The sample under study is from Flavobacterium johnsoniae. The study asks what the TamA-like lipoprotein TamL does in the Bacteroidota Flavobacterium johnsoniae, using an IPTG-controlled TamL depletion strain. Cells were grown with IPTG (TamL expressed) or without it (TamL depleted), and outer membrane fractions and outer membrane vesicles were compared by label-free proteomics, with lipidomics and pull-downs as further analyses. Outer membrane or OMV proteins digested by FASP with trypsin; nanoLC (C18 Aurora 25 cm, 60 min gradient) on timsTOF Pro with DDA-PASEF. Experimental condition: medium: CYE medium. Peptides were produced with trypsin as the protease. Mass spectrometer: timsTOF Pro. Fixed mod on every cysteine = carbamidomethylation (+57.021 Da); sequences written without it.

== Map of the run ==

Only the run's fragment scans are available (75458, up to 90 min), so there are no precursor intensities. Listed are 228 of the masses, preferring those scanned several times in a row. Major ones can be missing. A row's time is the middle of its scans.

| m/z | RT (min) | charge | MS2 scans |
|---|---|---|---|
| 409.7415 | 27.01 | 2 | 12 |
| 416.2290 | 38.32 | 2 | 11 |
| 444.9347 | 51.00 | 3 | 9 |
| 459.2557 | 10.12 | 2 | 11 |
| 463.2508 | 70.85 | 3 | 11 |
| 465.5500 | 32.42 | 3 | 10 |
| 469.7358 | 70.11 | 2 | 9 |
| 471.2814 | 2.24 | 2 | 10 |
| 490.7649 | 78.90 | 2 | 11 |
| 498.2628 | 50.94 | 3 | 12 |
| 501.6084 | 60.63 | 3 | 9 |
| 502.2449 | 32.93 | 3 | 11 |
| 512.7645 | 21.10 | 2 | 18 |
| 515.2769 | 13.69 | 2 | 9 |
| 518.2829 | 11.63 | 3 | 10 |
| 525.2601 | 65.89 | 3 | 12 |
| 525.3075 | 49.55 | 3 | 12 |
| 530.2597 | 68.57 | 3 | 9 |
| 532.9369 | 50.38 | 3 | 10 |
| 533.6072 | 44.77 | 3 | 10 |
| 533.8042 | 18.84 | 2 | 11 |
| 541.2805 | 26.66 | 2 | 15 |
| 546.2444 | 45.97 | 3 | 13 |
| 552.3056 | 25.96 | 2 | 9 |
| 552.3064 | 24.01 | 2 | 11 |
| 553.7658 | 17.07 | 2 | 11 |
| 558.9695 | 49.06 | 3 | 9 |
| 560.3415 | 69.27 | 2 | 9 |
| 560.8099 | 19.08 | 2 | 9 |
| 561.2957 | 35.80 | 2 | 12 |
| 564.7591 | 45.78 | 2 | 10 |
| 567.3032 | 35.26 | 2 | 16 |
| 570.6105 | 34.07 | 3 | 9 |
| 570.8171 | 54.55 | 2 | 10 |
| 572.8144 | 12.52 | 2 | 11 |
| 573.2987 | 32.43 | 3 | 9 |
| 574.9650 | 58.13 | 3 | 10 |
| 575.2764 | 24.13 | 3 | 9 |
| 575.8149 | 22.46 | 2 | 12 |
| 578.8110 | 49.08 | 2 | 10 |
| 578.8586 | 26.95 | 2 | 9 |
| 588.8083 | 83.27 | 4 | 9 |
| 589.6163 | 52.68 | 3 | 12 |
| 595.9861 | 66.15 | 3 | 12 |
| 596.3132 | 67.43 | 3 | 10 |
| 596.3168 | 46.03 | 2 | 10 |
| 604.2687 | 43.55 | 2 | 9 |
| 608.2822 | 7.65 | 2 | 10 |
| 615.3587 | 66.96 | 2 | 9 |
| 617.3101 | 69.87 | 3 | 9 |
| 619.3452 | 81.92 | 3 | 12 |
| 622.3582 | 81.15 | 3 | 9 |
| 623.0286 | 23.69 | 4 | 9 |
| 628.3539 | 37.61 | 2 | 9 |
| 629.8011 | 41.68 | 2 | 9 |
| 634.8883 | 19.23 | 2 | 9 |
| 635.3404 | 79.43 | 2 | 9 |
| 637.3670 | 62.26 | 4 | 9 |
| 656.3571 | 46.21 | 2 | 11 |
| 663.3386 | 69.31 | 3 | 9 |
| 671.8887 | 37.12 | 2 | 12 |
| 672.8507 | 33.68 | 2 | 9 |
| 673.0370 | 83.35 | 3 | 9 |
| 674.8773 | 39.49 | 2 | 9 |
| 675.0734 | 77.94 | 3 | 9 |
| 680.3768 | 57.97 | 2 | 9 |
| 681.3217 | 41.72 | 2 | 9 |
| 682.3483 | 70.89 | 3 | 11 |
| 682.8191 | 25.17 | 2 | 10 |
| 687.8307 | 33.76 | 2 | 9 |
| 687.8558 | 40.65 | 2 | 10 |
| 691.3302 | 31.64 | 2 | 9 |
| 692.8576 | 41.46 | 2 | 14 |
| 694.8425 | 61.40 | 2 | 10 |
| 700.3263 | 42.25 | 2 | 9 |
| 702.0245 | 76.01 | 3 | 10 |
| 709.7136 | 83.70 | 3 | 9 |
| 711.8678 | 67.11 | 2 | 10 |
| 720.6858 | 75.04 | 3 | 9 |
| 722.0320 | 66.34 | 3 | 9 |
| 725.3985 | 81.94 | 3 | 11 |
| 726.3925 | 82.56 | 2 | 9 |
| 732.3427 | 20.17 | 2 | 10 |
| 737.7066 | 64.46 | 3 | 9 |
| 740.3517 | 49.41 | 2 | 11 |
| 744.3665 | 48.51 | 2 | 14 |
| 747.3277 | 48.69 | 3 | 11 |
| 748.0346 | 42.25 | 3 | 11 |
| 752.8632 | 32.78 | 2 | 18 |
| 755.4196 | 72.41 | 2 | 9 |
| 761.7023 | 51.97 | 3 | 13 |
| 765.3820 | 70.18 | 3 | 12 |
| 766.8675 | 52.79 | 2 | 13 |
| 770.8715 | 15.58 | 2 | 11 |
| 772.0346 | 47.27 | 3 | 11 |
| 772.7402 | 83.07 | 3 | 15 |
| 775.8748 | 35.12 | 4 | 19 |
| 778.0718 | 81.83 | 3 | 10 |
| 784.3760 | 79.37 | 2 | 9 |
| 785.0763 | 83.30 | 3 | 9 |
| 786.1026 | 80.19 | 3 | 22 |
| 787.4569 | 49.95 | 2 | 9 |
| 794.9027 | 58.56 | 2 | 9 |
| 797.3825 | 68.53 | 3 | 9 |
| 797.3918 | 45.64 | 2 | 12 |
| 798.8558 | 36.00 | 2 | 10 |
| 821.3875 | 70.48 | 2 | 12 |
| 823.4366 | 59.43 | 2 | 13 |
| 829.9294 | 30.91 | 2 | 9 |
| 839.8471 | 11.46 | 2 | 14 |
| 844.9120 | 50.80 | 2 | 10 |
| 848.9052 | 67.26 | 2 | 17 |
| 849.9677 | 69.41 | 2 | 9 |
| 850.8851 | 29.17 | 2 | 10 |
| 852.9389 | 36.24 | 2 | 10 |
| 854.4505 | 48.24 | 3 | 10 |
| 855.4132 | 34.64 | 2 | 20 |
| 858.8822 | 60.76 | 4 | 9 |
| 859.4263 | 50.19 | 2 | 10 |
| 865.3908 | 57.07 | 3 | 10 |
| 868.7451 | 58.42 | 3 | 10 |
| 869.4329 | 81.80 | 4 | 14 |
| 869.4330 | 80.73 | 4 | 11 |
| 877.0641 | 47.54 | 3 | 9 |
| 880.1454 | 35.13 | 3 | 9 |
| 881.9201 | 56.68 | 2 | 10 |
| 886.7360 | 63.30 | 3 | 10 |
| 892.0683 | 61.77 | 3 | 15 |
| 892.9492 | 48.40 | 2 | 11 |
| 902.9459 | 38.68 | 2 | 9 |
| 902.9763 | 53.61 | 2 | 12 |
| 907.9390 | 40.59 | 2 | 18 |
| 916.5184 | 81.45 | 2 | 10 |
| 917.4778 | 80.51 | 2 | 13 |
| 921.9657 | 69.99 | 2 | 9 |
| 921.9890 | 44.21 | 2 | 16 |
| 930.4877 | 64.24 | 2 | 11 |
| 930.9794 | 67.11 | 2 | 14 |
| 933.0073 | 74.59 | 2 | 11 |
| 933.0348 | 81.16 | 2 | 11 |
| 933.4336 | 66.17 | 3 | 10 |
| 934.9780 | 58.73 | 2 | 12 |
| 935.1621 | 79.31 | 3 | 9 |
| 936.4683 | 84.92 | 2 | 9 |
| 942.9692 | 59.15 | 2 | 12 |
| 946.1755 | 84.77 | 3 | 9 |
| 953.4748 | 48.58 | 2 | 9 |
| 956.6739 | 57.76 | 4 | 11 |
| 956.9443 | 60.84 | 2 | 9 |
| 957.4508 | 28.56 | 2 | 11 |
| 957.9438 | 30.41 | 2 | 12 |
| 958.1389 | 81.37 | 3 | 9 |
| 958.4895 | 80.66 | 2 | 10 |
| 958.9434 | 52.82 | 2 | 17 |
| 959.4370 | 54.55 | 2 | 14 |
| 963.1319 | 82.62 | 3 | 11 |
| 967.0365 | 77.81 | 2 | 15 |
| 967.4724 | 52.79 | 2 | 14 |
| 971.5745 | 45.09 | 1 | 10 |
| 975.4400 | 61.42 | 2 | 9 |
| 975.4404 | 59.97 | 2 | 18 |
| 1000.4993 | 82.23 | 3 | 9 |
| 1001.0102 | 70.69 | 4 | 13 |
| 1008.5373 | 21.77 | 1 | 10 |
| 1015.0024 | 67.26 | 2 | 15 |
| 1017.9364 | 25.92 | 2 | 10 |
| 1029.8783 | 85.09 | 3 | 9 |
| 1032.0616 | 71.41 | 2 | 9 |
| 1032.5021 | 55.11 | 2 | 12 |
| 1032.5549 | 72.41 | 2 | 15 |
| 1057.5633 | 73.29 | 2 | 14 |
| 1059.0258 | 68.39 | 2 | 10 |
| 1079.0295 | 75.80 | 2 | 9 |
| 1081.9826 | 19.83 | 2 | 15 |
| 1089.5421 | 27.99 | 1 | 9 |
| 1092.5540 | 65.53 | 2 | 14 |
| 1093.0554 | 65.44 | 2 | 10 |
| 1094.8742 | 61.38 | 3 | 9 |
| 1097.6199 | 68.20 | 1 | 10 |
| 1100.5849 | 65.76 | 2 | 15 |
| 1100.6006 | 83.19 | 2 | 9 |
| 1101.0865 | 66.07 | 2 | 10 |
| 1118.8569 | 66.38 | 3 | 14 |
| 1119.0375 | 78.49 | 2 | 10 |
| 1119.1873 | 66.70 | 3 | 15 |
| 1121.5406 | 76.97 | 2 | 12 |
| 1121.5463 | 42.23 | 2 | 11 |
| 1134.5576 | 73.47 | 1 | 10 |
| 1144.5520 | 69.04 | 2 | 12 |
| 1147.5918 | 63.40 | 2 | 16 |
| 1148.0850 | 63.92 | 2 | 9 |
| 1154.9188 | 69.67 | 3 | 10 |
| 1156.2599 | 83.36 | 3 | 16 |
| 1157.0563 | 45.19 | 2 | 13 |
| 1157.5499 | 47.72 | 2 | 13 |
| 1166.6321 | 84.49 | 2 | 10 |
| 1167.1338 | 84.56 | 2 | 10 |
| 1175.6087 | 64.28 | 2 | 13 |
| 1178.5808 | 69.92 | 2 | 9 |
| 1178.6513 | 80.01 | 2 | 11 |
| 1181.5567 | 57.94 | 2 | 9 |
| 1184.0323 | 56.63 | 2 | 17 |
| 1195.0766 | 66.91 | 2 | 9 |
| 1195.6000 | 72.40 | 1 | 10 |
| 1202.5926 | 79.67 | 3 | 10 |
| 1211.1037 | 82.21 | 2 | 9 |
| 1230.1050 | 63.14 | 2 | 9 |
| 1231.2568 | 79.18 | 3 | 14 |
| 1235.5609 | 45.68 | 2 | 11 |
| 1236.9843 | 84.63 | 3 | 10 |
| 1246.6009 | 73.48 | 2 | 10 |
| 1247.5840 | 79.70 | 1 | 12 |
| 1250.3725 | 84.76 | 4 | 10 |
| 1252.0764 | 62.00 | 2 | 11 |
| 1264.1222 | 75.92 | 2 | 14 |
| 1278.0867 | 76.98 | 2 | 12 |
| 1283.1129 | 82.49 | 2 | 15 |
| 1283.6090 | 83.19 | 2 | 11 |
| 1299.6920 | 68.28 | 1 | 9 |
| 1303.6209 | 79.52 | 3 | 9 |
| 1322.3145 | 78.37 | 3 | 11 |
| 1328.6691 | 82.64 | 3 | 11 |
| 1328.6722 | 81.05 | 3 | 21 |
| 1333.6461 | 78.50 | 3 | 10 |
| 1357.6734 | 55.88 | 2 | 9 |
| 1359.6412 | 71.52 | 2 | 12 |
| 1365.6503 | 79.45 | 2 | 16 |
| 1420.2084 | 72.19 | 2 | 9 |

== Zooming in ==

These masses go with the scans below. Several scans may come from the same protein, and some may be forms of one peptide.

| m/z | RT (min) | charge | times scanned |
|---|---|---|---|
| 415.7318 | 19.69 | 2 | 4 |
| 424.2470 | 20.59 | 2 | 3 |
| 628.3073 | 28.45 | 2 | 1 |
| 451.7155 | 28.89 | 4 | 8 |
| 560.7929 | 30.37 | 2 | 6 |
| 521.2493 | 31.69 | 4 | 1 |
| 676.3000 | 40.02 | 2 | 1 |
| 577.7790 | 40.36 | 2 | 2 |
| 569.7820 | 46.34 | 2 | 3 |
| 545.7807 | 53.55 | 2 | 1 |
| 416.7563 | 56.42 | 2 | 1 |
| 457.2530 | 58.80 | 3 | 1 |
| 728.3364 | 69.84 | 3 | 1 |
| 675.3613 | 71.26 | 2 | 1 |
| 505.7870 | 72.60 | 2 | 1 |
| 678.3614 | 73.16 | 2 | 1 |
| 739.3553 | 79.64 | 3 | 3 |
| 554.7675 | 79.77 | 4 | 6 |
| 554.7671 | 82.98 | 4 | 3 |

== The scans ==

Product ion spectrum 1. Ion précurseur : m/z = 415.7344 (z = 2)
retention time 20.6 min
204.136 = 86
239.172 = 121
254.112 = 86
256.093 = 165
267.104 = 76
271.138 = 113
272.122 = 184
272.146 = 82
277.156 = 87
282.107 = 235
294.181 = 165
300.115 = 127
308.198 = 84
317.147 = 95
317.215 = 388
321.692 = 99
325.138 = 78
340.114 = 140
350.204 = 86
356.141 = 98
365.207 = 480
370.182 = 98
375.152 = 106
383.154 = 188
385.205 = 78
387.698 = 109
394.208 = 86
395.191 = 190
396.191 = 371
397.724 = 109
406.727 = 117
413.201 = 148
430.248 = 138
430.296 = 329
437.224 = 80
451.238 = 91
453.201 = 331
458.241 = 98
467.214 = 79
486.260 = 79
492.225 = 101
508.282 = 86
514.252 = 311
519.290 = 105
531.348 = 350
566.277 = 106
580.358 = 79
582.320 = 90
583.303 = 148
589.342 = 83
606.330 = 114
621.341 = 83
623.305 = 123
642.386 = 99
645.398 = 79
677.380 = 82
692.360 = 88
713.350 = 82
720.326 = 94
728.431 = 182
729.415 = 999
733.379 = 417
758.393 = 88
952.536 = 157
Peak annotations: 729.42 = y7 | 365.21 = y7++ | 317.22 = y3 | 531.35 = y5 | 430.30 = y4 | 514.25 = b5 | 282.11 = b3-H2O | 383.15 = b4-H2O | 272.12 = a3 | 413.20 = N[-17.0265]TTL internal | 300.12 = b3 | 406.73 = precursor-H2O++ | 204.14 = y2
What it could be:
- TN[-17.0265]TTLLGK - 45%
- something unlisted - 55%
Source protein: Outermembrane protein (SAMN05444388_10461, A0A1M5M656), if the peptide is right

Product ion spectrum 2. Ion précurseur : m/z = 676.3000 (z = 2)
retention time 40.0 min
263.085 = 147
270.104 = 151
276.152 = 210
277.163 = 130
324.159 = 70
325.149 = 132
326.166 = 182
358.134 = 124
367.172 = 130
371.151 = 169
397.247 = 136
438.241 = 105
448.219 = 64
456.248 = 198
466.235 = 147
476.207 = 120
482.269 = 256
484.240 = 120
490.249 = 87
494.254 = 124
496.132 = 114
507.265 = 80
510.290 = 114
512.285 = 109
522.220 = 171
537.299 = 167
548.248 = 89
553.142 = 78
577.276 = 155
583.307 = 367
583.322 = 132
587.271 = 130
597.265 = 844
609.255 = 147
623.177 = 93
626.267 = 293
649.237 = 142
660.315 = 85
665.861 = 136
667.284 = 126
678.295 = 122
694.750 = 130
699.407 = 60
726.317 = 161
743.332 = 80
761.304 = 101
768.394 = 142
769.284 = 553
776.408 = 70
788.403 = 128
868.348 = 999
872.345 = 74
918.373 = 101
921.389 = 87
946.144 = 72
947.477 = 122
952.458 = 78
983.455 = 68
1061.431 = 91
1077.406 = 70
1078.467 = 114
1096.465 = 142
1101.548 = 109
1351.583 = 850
Peak annotations: 868.35 = y7 | 1351.58 = precursor | 597.27 = y10++ | 769.28 = y6 | 583.31 = b6 | 276.15 = y2 | 522.22 = y4 | 371.15 = b4 | 466.24 = b5-H2O | 609.26 = y5 | 1096.47 = y9 | 667.28 = precursor-H2O++ | 484.24 = b5 | 1078.47 = y9-H2O | 743.33 = b7
What it could be:
- TGPDIVCSMDEK - 99%
Source protein: N-acetylneuraminate synthase (SAMN05444388_103296, A0A1M5L1U9)

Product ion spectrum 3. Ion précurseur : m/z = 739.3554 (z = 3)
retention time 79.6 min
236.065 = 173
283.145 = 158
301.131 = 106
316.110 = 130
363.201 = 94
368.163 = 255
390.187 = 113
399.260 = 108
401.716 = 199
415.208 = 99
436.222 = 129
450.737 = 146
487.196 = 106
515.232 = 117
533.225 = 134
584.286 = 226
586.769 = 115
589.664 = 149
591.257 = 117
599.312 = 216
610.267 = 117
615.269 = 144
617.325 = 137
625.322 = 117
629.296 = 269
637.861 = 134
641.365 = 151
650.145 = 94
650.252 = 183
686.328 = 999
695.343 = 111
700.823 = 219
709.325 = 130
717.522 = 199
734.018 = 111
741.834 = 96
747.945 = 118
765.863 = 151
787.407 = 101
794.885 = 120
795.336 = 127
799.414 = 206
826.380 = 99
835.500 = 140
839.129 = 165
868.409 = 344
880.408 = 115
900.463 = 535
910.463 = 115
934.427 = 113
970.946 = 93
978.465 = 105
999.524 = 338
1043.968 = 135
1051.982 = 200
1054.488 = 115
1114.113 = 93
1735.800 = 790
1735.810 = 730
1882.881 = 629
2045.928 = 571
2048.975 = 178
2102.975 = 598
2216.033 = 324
Peak annotations: 686.33 = y6 | 1735.81 = y15 | 1882.88 = y16 | 2102.98 = y18 | 2045.93 = y17 | 900.46 = y8 | 868.41 = y15++ | 999.52 = y9 | 629.30 = y5 | 368.16 = GYF internal | 799.41 = y7 | 1051.98 = y18++ | 765.86 = b13++ | 450.74 = y8++ | 709.33 = b12++ | 794.89 = y14++ | 515.23 = GYFF internal | 625.32 = y11++ | 301.13 = HY internal | 487.20 = FSDH internal | 415.21 = y3
What it could be:
- LGYFFSDHYSVTIGVDHMK - 99%
Source protein: Outermembrane protein (SAMN05444388_10461, A0A1M5M656)

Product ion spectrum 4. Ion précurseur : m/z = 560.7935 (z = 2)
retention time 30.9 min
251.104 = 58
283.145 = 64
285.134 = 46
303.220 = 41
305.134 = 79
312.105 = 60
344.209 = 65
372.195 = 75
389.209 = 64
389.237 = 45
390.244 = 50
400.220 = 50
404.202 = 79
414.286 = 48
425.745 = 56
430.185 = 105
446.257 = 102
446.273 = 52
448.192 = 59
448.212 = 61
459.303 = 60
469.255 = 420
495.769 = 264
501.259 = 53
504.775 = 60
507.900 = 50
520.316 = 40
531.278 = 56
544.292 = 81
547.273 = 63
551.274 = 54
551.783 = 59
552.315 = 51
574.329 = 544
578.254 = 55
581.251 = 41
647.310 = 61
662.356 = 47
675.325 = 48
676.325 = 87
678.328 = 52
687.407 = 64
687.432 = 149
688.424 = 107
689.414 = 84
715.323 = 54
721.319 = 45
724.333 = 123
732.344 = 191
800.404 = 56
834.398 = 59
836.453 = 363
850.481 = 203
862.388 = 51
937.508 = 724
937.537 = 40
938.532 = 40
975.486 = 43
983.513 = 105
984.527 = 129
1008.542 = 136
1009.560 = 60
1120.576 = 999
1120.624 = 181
Peak annotations: 1120.58 = precursor | 574.33 = y5 | 836.45 = y7 | 732.34 = b6 | 430.19 = b3-H2O | 983.51 = y8 | 446.26 = y4 | 547.27 = b4 | 448.19 = b3 | 551.78 = precursor-H2O++ | 715.32 = b6-NH3 | 675.33 = b5 | 285.13 = b2 | 389.24 = y3
What it could be:
- HFYVQGELK - 99%
Source protein: Outermembrane protein (SAMN05444388_10461, A0A1M5M656)

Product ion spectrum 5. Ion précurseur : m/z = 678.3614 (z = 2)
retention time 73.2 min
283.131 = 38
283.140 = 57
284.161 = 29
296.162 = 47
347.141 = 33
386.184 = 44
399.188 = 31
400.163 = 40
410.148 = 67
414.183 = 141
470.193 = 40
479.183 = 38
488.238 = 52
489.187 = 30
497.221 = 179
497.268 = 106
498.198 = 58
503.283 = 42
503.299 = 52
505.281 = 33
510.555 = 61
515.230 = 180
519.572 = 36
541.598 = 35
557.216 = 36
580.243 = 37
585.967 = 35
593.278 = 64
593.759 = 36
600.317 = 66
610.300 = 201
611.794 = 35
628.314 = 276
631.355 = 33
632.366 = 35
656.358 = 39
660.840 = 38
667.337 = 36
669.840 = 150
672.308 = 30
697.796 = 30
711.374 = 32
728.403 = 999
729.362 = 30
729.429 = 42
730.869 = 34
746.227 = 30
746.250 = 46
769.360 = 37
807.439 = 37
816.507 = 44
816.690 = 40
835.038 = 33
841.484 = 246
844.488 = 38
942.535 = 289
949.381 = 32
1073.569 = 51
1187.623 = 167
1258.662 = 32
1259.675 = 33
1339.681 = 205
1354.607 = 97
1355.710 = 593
Peak annotations: 728.40 = y6 | 1355.71 = precursor | 942.54 = y8 | 628.31 = b6 | 841.48 = y7 | 610.30 = b6-H2O | 515.23 = b5 | 497.22 = b5-H2O | 1187.62 = y10 | 669.84 = precursor-NH3++ | 414.18 = b4 | 600.32 = a6 | 498.20 = b5-NH3 | 283.14 = b3 | 503.30 = y4 | 1073.57 = y9 | 386.18 = a4 | 347.14 = NMT internal | 631.36 = y5 | 1259.68 = y11 M+1 | 711.37 = y6-NH3 | 1258.66 = y11
What it could be:
- PANMTIPQTNLR - 99%
Source protein: Outermembrane protein (SAMN05444388_10461, A0A1M5M656)

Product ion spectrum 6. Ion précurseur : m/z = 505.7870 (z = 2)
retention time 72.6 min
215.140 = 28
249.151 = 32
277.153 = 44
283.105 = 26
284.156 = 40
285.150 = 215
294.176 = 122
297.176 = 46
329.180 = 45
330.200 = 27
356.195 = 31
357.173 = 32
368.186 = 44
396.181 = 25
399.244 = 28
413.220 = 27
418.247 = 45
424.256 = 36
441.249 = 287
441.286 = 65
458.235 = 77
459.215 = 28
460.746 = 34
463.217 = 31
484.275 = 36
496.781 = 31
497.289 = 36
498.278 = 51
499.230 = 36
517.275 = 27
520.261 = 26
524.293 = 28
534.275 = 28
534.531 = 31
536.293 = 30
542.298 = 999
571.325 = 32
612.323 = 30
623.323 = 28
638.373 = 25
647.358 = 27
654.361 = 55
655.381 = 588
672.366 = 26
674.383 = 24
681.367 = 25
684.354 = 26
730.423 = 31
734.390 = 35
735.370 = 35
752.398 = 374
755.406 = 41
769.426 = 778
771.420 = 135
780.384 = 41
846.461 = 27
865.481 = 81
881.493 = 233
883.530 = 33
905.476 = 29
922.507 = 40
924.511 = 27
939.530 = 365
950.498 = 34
Peak annotations: 542.30 = y4 | 769.43 = y6 | 655.38 = y5 | 752.40 = y6-NH3 | 939.53 = y8 | 441.25 = y3 | 865.48 = y7-NH3 | 329.18 = NIT internal | 277.15 = y2-NH3 | 922.51 = y8-NH3 | 356.20 = b4 | 496.78 = precursor-H2O++ | 215.14 = IT internal
What it could be:
- AGLNITFFK - 99%
Source protein: Outermembrane protein (SAMN05444388_10461, A0A1M5M656)

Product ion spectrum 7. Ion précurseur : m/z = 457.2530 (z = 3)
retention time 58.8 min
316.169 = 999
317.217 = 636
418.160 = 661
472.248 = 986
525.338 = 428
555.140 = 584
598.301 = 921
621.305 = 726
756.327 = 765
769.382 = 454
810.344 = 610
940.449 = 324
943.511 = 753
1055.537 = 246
Peak annotations: 472.25 = y8++ | 943.51 = y8 | 317.22 = y3 | 940.45 = b8
What it could be:
- ILAEHFNDLIGK - 90%
Source protein: N-acetylneuraminate synthase (SAMN05444388_103296, A0A1M5L1U9)

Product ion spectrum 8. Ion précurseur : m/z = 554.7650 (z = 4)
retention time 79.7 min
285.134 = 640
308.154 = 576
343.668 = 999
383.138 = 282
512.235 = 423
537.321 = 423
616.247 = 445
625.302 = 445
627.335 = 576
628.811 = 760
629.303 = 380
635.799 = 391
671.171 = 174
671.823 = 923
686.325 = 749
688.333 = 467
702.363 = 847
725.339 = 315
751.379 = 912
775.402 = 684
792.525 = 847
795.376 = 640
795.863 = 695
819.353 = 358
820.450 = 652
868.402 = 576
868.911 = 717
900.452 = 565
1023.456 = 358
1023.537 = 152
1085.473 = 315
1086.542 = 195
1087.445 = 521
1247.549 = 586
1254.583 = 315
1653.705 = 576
The same neutral mass as scan 3, at another charge and at about the same time. Recurring here: that scan's y5, y6, y8 and y15++.
Peak annotations: 343.67 = y6++ | 686.33 = y6 | 868.91 = y15++ M+1 | 868.40 = y15++ | 900.45 = y8 | 625.30 = y11++ | 512.24 = y17++++ | 629.30 = y5 | 1023.46 = y17++ | 1086.54 = y10
What it could be:
- LGYFFSDHYSVTIGVDHMK - 90%
Source protein: Outermembrane protein (SAMN05444388_10461, A0A1M5M656)

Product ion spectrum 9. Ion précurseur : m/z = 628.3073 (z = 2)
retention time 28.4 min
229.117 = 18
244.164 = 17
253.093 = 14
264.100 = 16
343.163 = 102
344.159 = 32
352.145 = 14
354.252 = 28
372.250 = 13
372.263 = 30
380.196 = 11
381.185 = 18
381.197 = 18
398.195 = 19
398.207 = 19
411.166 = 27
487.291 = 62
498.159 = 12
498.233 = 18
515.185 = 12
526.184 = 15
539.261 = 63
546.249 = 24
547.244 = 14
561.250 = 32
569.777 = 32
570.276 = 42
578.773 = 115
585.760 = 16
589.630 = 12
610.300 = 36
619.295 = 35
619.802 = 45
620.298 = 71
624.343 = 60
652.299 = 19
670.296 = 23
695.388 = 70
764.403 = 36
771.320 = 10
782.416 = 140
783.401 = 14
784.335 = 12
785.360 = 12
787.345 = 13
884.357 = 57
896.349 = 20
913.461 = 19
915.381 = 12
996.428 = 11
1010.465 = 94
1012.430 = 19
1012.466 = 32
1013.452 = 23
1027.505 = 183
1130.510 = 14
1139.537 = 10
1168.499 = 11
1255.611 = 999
Peak annotations: 1255.61 = precursor | 1027.51 = y9 | 782.42 = y7 | 578.77 = y10++ | 343.16 = b3 | 1010.47 = y9-NH3 | 695.39 = y6 | 487.29 = y4 | 624.34 = y5 | 884.36 = b8 | 619.80 = precursor-NH3++ | 570.28 = y10-H2O++ M+1 | 764.40 = y7-H2O | 619.30 = precursor-H2O++ | 1012.47 = b9 | 569.78 = y10-H2O++ | 372.26 = y3 | 354.25 = y3-H2O | 411.17 = SAHD internal | 546.25 = b10-H2O++ | 913.46 = y8 | 229.12 = b2 | 244.16 = y2 | 1139.54 = y10-NH3
What it could be:
- VENMSAHDKPK - 99%
Source protein: Outermembrane protein (SAMN05444388_10461, A0A1M5M656)

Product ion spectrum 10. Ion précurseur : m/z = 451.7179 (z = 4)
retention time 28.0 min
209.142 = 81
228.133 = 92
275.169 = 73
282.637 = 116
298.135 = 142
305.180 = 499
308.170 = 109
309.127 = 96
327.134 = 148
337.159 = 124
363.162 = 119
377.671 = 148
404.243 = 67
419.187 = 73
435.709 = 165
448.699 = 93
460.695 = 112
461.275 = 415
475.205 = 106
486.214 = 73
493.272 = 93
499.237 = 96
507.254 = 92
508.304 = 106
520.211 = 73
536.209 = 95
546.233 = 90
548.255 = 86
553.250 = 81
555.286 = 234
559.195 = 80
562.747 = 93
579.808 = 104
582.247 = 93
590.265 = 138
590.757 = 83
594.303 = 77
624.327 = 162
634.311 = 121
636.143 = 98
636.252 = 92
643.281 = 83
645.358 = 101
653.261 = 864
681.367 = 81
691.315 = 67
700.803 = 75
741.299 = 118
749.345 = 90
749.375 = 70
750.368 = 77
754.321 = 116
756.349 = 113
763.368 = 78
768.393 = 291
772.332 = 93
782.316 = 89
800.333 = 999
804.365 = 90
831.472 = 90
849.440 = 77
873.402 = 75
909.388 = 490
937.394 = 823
Peak annotations: 800.33 = b6 | 653.26 = b5 | 937.39 = b7 | 305.18 = y3 | 909.39 = a7 | 461.28 = y5 | 768.39 = y8 | 624.33 = y6 | 327.13 = b5++ | 582.25 = b10-NH3++ | 772.33 = a6 | 782.32 = b6-H2O | 590.76 = b10++ | 553.25 = b15+++ | 681.37 = y7 | 750.37 = y8-H2O | 849.44 = y9-H2O | 700.80 = b12++ | 404.24 = y4 | 691.32 = y13++
What it could be:
- ERHDDFHVSGYGVSAK - 99%
Source protein: Outermembrane protein (SAMN05444388_10461, A0A1M5M656)

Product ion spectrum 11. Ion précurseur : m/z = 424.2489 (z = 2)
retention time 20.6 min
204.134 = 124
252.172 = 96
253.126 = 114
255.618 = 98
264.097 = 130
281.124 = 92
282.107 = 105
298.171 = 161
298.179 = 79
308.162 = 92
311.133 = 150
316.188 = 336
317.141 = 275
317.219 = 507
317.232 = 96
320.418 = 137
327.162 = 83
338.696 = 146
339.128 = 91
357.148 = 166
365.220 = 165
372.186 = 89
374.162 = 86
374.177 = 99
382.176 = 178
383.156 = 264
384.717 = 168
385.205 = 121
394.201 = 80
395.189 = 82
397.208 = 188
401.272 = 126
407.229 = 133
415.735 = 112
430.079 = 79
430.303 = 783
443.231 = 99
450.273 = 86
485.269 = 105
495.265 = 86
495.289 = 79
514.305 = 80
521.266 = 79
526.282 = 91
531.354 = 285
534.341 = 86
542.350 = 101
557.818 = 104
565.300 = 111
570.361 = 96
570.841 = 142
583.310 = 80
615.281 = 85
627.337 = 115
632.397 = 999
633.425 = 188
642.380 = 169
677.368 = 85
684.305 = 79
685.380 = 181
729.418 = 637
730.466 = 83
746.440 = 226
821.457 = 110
Peak annotations: 632.40 = y6 | 430.30 = y4 | 729.42 = y7-NH3 | 317.22 = y3 | 316.19 = TTL internal | 531.35 = y5 | 317.14 = b3 | 746.44 = y7 | 204.13 = y2 | 627.34 = b6-NH3 | 415.74 = precursor-NH3++ | 298.18 = TTL-H2O internal
What it could be:
- TNTTLLGK - 99%
Source protein: Outermembrane protein (SAMN05444388_10461, A0A1M5M656)

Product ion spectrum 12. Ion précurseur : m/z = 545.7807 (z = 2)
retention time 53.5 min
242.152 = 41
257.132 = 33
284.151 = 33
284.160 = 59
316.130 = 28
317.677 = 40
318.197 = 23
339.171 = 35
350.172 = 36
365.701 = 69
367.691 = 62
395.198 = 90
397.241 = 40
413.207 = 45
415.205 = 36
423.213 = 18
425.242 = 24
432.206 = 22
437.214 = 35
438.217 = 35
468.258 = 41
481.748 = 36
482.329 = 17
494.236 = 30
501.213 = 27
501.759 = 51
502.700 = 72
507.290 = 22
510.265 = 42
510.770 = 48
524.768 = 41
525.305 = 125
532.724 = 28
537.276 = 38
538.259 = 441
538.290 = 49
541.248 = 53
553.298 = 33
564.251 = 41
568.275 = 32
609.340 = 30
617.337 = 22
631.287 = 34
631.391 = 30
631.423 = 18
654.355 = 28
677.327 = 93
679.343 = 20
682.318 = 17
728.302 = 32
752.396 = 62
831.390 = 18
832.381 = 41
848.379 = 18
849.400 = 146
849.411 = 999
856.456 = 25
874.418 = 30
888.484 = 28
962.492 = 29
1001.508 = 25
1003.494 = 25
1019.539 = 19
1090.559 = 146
Peak annotations: 849.41 = y7 | 538.26 = y4 | 1090.56 = precursor | 525.31 = a6 | 367.69 = y6-H2O++ | 752.40 = y6 | 510.77 = y9++ M+1 | 510.27 = y9++ | 242.15 = b3 | 832.38 = y7-NH3 | 537.28 = precursor-NH3++ | 481.75 = y8++ | 339.17 = b4 | 437.21 = y3 | 553.30 = b6 | 962.49 = y8 | 654.36 = b7 | 1001.51 = y9-H2O | 425.24 = ID[-18.0106]TI internal | 831.39 = y7-H2O
What it could be:
- AGID[-18.0106]TITFDR - 90%
Source protein: Large ribosomal subunit protein uL18 (rplR, A0A1J7CP06)

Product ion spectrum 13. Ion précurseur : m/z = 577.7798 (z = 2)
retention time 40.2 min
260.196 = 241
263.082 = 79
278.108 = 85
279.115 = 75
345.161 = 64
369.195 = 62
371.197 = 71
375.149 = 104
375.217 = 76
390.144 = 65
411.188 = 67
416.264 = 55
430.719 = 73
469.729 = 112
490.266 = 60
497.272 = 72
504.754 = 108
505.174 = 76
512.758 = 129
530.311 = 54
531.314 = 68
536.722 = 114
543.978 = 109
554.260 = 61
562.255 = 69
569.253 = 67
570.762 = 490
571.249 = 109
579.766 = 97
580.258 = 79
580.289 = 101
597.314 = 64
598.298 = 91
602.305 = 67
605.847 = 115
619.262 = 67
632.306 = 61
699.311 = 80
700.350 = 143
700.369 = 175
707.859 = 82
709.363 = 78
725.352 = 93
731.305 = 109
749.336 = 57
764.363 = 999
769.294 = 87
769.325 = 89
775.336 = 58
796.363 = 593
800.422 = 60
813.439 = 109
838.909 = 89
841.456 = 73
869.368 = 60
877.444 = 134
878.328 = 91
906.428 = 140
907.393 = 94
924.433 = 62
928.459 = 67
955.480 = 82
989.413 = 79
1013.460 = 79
Peak annotations: 764.36 = y6 | 260.20 = y2 | 877.44 = y7 | 813.44 = y7-CH4SO | 878.33 = b8-NH3 | 278.11 = b3 | 375.22 = y3 | 430.72 = y7-NH3++ | 390.14 = NM[+15.9949]Q internal | 632.31 = y5-H2O
What it could be:
- GGYINM[+15.9949]QDIK - 90%
Source protein: Outermembrane protein (SAMN05444388_10461, A0A1M5M656)

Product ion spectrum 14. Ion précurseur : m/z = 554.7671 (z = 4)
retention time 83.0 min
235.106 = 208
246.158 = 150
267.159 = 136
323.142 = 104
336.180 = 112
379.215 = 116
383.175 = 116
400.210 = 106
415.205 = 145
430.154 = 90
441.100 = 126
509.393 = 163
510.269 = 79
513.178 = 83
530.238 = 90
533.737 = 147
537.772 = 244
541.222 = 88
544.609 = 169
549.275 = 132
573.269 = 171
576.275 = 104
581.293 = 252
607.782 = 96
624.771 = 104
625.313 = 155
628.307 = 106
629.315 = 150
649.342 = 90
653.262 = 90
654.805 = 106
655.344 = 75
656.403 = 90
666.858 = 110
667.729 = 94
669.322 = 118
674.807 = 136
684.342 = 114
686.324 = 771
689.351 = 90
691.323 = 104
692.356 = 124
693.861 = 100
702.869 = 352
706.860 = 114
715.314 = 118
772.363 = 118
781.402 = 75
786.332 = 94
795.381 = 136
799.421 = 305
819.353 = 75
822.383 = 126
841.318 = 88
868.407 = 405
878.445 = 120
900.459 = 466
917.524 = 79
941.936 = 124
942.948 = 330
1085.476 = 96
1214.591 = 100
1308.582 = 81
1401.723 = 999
The same neutral mass as scan 3, in a different charge state, but 3 min later. Recurring here: scan 3's y3, y6, y7, y8, y11++ and y15++.
Peak annotations: 686.32 = y6 | 900.46 = y8 | 868.41 = y15++ | 799.42 = y7 | 625.31 = y11++ | 629.32 = y5 | 415.21 = y3 | 941.94 = y16++ | 400.21 = y7++ | 628.31 = b5 | 530.24 = y4 | 781.40 = y7-H2O
What it could be:
- LGYFFSDHYSVTIGVDHMK - 99%
Source protein: Outermembrane protein (SAMN05444388_10461, A0A1M5M656)

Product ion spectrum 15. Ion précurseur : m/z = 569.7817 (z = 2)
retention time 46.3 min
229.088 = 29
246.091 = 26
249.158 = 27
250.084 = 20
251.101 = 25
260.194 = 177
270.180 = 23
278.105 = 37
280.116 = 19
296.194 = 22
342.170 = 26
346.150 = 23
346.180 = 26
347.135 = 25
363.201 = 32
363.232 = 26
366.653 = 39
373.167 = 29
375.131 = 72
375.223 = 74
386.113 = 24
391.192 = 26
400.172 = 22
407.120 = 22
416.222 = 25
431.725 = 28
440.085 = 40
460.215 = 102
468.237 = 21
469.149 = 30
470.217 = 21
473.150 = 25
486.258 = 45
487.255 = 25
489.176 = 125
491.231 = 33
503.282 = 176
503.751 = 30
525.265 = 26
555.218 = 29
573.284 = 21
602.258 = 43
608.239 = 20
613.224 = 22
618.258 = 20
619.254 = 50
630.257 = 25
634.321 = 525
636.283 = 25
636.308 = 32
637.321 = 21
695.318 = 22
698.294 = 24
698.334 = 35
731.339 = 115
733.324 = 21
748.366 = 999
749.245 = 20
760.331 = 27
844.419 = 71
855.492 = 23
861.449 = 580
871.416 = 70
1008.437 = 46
Compared with scan 13, this peptide measures about 16.00 Da lighter. Recurring here: scan 13's y2 and y3. Shifted by that mass: scan 13's y6 to 748.37, y7 to 861.45.
Peak annotations: 748.37 = y6 | 861.45 = y7 | 634.32 = y5 | 260.19 = y2 | 503.28 = y4 | 489.18 = NMQD internal | 731.34 = y6-NH3 | 375.22 = y3 | 375.13 = MQD internal | 844.42 = y7-NH3 | 619.25 = b6-NH3 | 486.26 = y4-NH3 | 363.20 = a4 | 503.75 = y8-H2O++ | 391.19 = b4 | 246.09 = NM internal | 636.28 = b6
What it could be:
- GGYINMQDIK - 99%
Source protein: Outermembrane protein (SAMN05444388_10461, A0A1M5M656)

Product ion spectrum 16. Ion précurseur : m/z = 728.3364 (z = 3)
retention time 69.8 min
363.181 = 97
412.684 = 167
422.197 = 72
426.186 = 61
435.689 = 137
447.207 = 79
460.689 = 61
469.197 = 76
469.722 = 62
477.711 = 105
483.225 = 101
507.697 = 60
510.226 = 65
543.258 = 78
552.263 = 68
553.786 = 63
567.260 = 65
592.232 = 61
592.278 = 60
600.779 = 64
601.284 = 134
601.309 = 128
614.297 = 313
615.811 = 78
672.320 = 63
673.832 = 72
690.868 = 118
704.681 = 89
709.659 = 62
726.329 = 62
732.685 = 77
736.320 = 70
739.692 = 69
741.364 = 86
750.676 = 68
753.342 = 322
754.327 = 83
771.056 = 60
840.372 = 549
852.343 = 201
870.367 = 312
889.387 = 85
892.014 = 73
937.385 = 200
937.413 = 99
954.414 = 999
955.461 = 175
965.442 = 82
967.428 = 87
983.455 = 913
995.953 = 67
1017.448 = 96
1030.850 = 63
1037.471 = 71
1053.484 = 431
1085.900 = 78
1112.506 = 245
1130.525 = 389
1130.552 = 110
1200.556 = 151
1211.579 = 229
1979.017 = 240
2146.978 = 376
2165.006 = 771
Peak annotations: 954.41 = y8 | 983.46 = b8 | 840.37 = y7 | 1053.48 = y9 | 1130.53 = b9 | 753.34 = y6 | 870.37 = b7 | 1112.51 = b9-H2O | 1211.58 = b10-H2O | 937.39 = y8-NH3 | 955.46 = a8 | 1200.56 = y10 | 435.69 = b7++ | 477.71 = y8++ | 483.23 = b8-H2O++ | 965.44 = b8-H2O | 469.20 = y8-NH3++ | 736.32 = y6-NH3 | 600.78 = y10++ | 672.32 = b11++
What it could be:
- QINDHDFIFVNSFNEESK - 90%
Source protein: Permease YjgP/YjgQ family protein (Fjoh_0044, A5FNY9)

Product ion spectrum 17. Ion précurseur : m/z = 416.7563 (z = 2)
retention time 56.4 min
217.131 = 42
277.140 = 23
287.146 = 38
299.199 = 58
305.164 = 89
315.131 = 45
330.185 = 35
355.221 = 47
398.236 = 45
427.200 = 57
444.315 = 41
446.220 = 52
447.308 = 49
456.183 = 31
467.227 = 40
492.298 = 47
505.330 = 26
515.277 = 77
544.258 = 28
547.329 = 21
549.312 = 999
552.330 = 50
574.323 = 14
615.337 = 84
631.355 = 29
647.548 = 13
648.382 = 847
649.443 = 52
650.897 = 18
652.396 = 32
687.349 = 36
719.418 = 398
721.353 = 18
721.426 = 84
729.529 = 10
Peak annotations: 549.31 = y5 | 648.38 = y6 | 719.42 = y7 | 305.16 = y2-NH3 | 398.24 = b5 | 631.36 = y6-NH3
What it could be:
- IAVGGIFR - 99%
Source protein: Outermembrane protein (SAMN05444388_10461, A0A1M5M656)

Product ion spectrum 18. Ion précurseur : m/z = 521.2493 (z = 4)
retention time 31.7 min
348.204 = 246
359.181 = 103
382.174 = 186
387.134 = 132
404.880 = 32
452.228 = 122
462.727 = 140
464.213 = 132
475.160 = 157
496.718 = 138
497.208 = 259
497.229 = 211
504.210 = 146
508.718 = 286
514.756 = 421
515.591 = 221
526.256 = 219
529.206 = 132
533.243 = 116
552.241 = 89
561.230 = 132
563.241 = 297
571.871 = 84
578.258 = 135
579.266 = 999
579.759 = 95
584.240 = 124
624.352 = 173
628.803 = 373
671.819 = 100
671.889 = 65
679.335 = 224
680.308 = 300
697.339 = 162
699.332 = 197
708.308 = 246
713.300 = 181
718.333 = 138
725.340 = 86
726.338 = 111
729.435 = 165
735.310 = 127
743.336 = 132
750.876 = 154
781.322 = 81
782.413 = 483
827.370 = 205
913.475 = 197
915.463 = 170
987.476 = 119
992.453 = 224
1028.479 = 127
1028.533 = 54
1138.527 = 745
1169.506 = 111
Compared with scan 9, the neutral mass is about 826.37 Da heavier. Recurring here: that scan's y5 and y7. Moved by the same mass: that scan's b3 to 1169.51 (b10 here).
Peak annotations: 579.27 = y10++ | 782.41 = y7 | 628.80 = y11++ | 708.31 = b6-NH3 | 679.34 = y12++ | 624.35 = y5 | 578.26 = b5 | 464.21 = b4 | 561.23 = b5-NH3 | 1028.48 = y9 | 452.23 = AHDK internal | 1169.51 = b10 | 725.34 = b6
What it could be:
- GKDYNFTVEN[+0.9840]MSAHDKPK - 85%
- something unlisted - 15%
Source protein: Outermembrane protein (SAMN05444388_10461, A0A1M5M656)

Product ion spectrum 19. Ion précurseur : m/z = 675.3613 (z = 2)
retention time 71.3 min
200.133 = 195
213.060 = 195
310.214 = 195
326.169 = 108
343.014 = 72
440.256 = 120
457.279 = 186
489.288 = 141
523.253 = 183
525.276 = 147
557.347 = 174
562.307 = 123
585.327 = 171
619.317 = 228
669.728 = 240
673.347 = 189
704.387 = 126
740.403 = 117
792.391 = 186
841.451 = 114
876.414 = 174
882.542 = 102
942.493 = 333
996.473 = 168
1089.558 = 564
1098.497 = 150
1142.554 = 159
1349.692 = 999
Peak annotations: 1089.56 = y9 | 942.49 = y8 | 457.28 = y4 | 523.25 = b4 | 876.41 = b7-NH3 | 585.33 = y5 | 440.26 = y4-NH3
What it could be:
- IFFDELQNPVK - 99%
Source protein: histidine kinase (Fjoh_3360, A5FEJ6)

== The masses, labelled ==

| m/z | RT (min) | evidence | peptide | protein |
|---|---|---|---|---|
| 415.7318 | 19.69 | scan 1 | TN[-17.0265]TTLLGK (only a guess) | Outermembrane protein (A0A1M5M656), if the peptide is right |
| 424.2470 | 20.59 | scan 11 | TNTTLLGK | Outermembrane protein (A0A1M5M656) |
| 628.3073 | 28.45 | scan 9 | VENMSAHDKPK | Outermembrane protein (A0A1M5M656) |
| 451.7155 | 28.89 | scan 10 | ERHDDFHVSGYGVSAK | Outermembrane protein (A0A1M5M656) |
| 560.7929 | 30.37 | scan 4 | HFYVQGELK | Outermembrane protein (A0A1M5M656) |
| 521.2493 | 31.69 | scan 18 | GKDYNFTVEN[+0.9840]MSAHDKPK | Outermembrane protein (A0A1M5M656) |
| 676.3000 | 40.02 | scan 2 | TGPDIVCSMDEK | N-acetylneuraminate synthase (A0A1M5L1U9) |
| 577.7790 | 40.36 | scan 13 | GGYINM[+15.9949]QDIK | Outermembrane protein (A0A1M5M656) |
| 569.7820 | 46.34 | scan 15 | GGYINMQDIK | Outermembrane protein (A0A1M5M656) |
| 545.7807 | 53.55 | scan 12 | AGID[-18.0106]TITFDR | rplR |
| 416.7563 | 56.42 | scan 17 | IAVGGIFR | Outermembrane protein (A0A1M5M656) |
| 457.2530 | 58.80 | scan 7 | ILAEHFNDLIGK | N-acetylneuraminate synthase (A0A1M5L1U9) |
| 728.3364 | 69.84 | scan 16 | QINDHDFIFVNSFNEESK | Permease YjgP/YjgQ family protein (A5FNY9) |
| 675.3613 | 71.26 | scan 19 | IFFDELQNPVK | histidine kinase (A5FEJ6) |
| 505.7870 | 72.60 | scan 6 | AGLNITFFK | Outermembrane protein (A0A1M5M656) |
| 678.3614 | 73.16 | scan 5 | PANMTIPQTNLR | Outermembrane protein (A0A1M5M656) |
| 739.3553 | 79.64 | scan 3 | LGYFFSDHYSVTIGVDHMK | Outermembrane protein (A0A1M5M656) |
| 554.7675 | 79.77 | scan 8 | LGYFFSDHYSVTIGVDHMK | Outermembrane protein (A0A1M5M656) |
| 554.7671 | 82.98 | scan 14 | LGYFFSDHYSVTIGVDHMK | Outermembrane protein (A0A1M5M656) |

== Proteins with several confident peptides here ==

- Scans 2 and 7: 2 peptides of N-acetylneuraminate synthase (SAMN05444388_103296, A0A1M5L1U9). These scans cover residues 242-253 and 317-328 of its 346 residues.
- Scans 3, 4, 5, 6, 8, 9, 10, 11, 13, 14, 15, 17 and 18: 10 peptides of Outermembrane protein (SAMN05444388_10461, A0A1M5M656). These scans cover residues 56-73, 82-112, 222-273 and 293-300 of its 301 residues. Scan 1 may belong here too.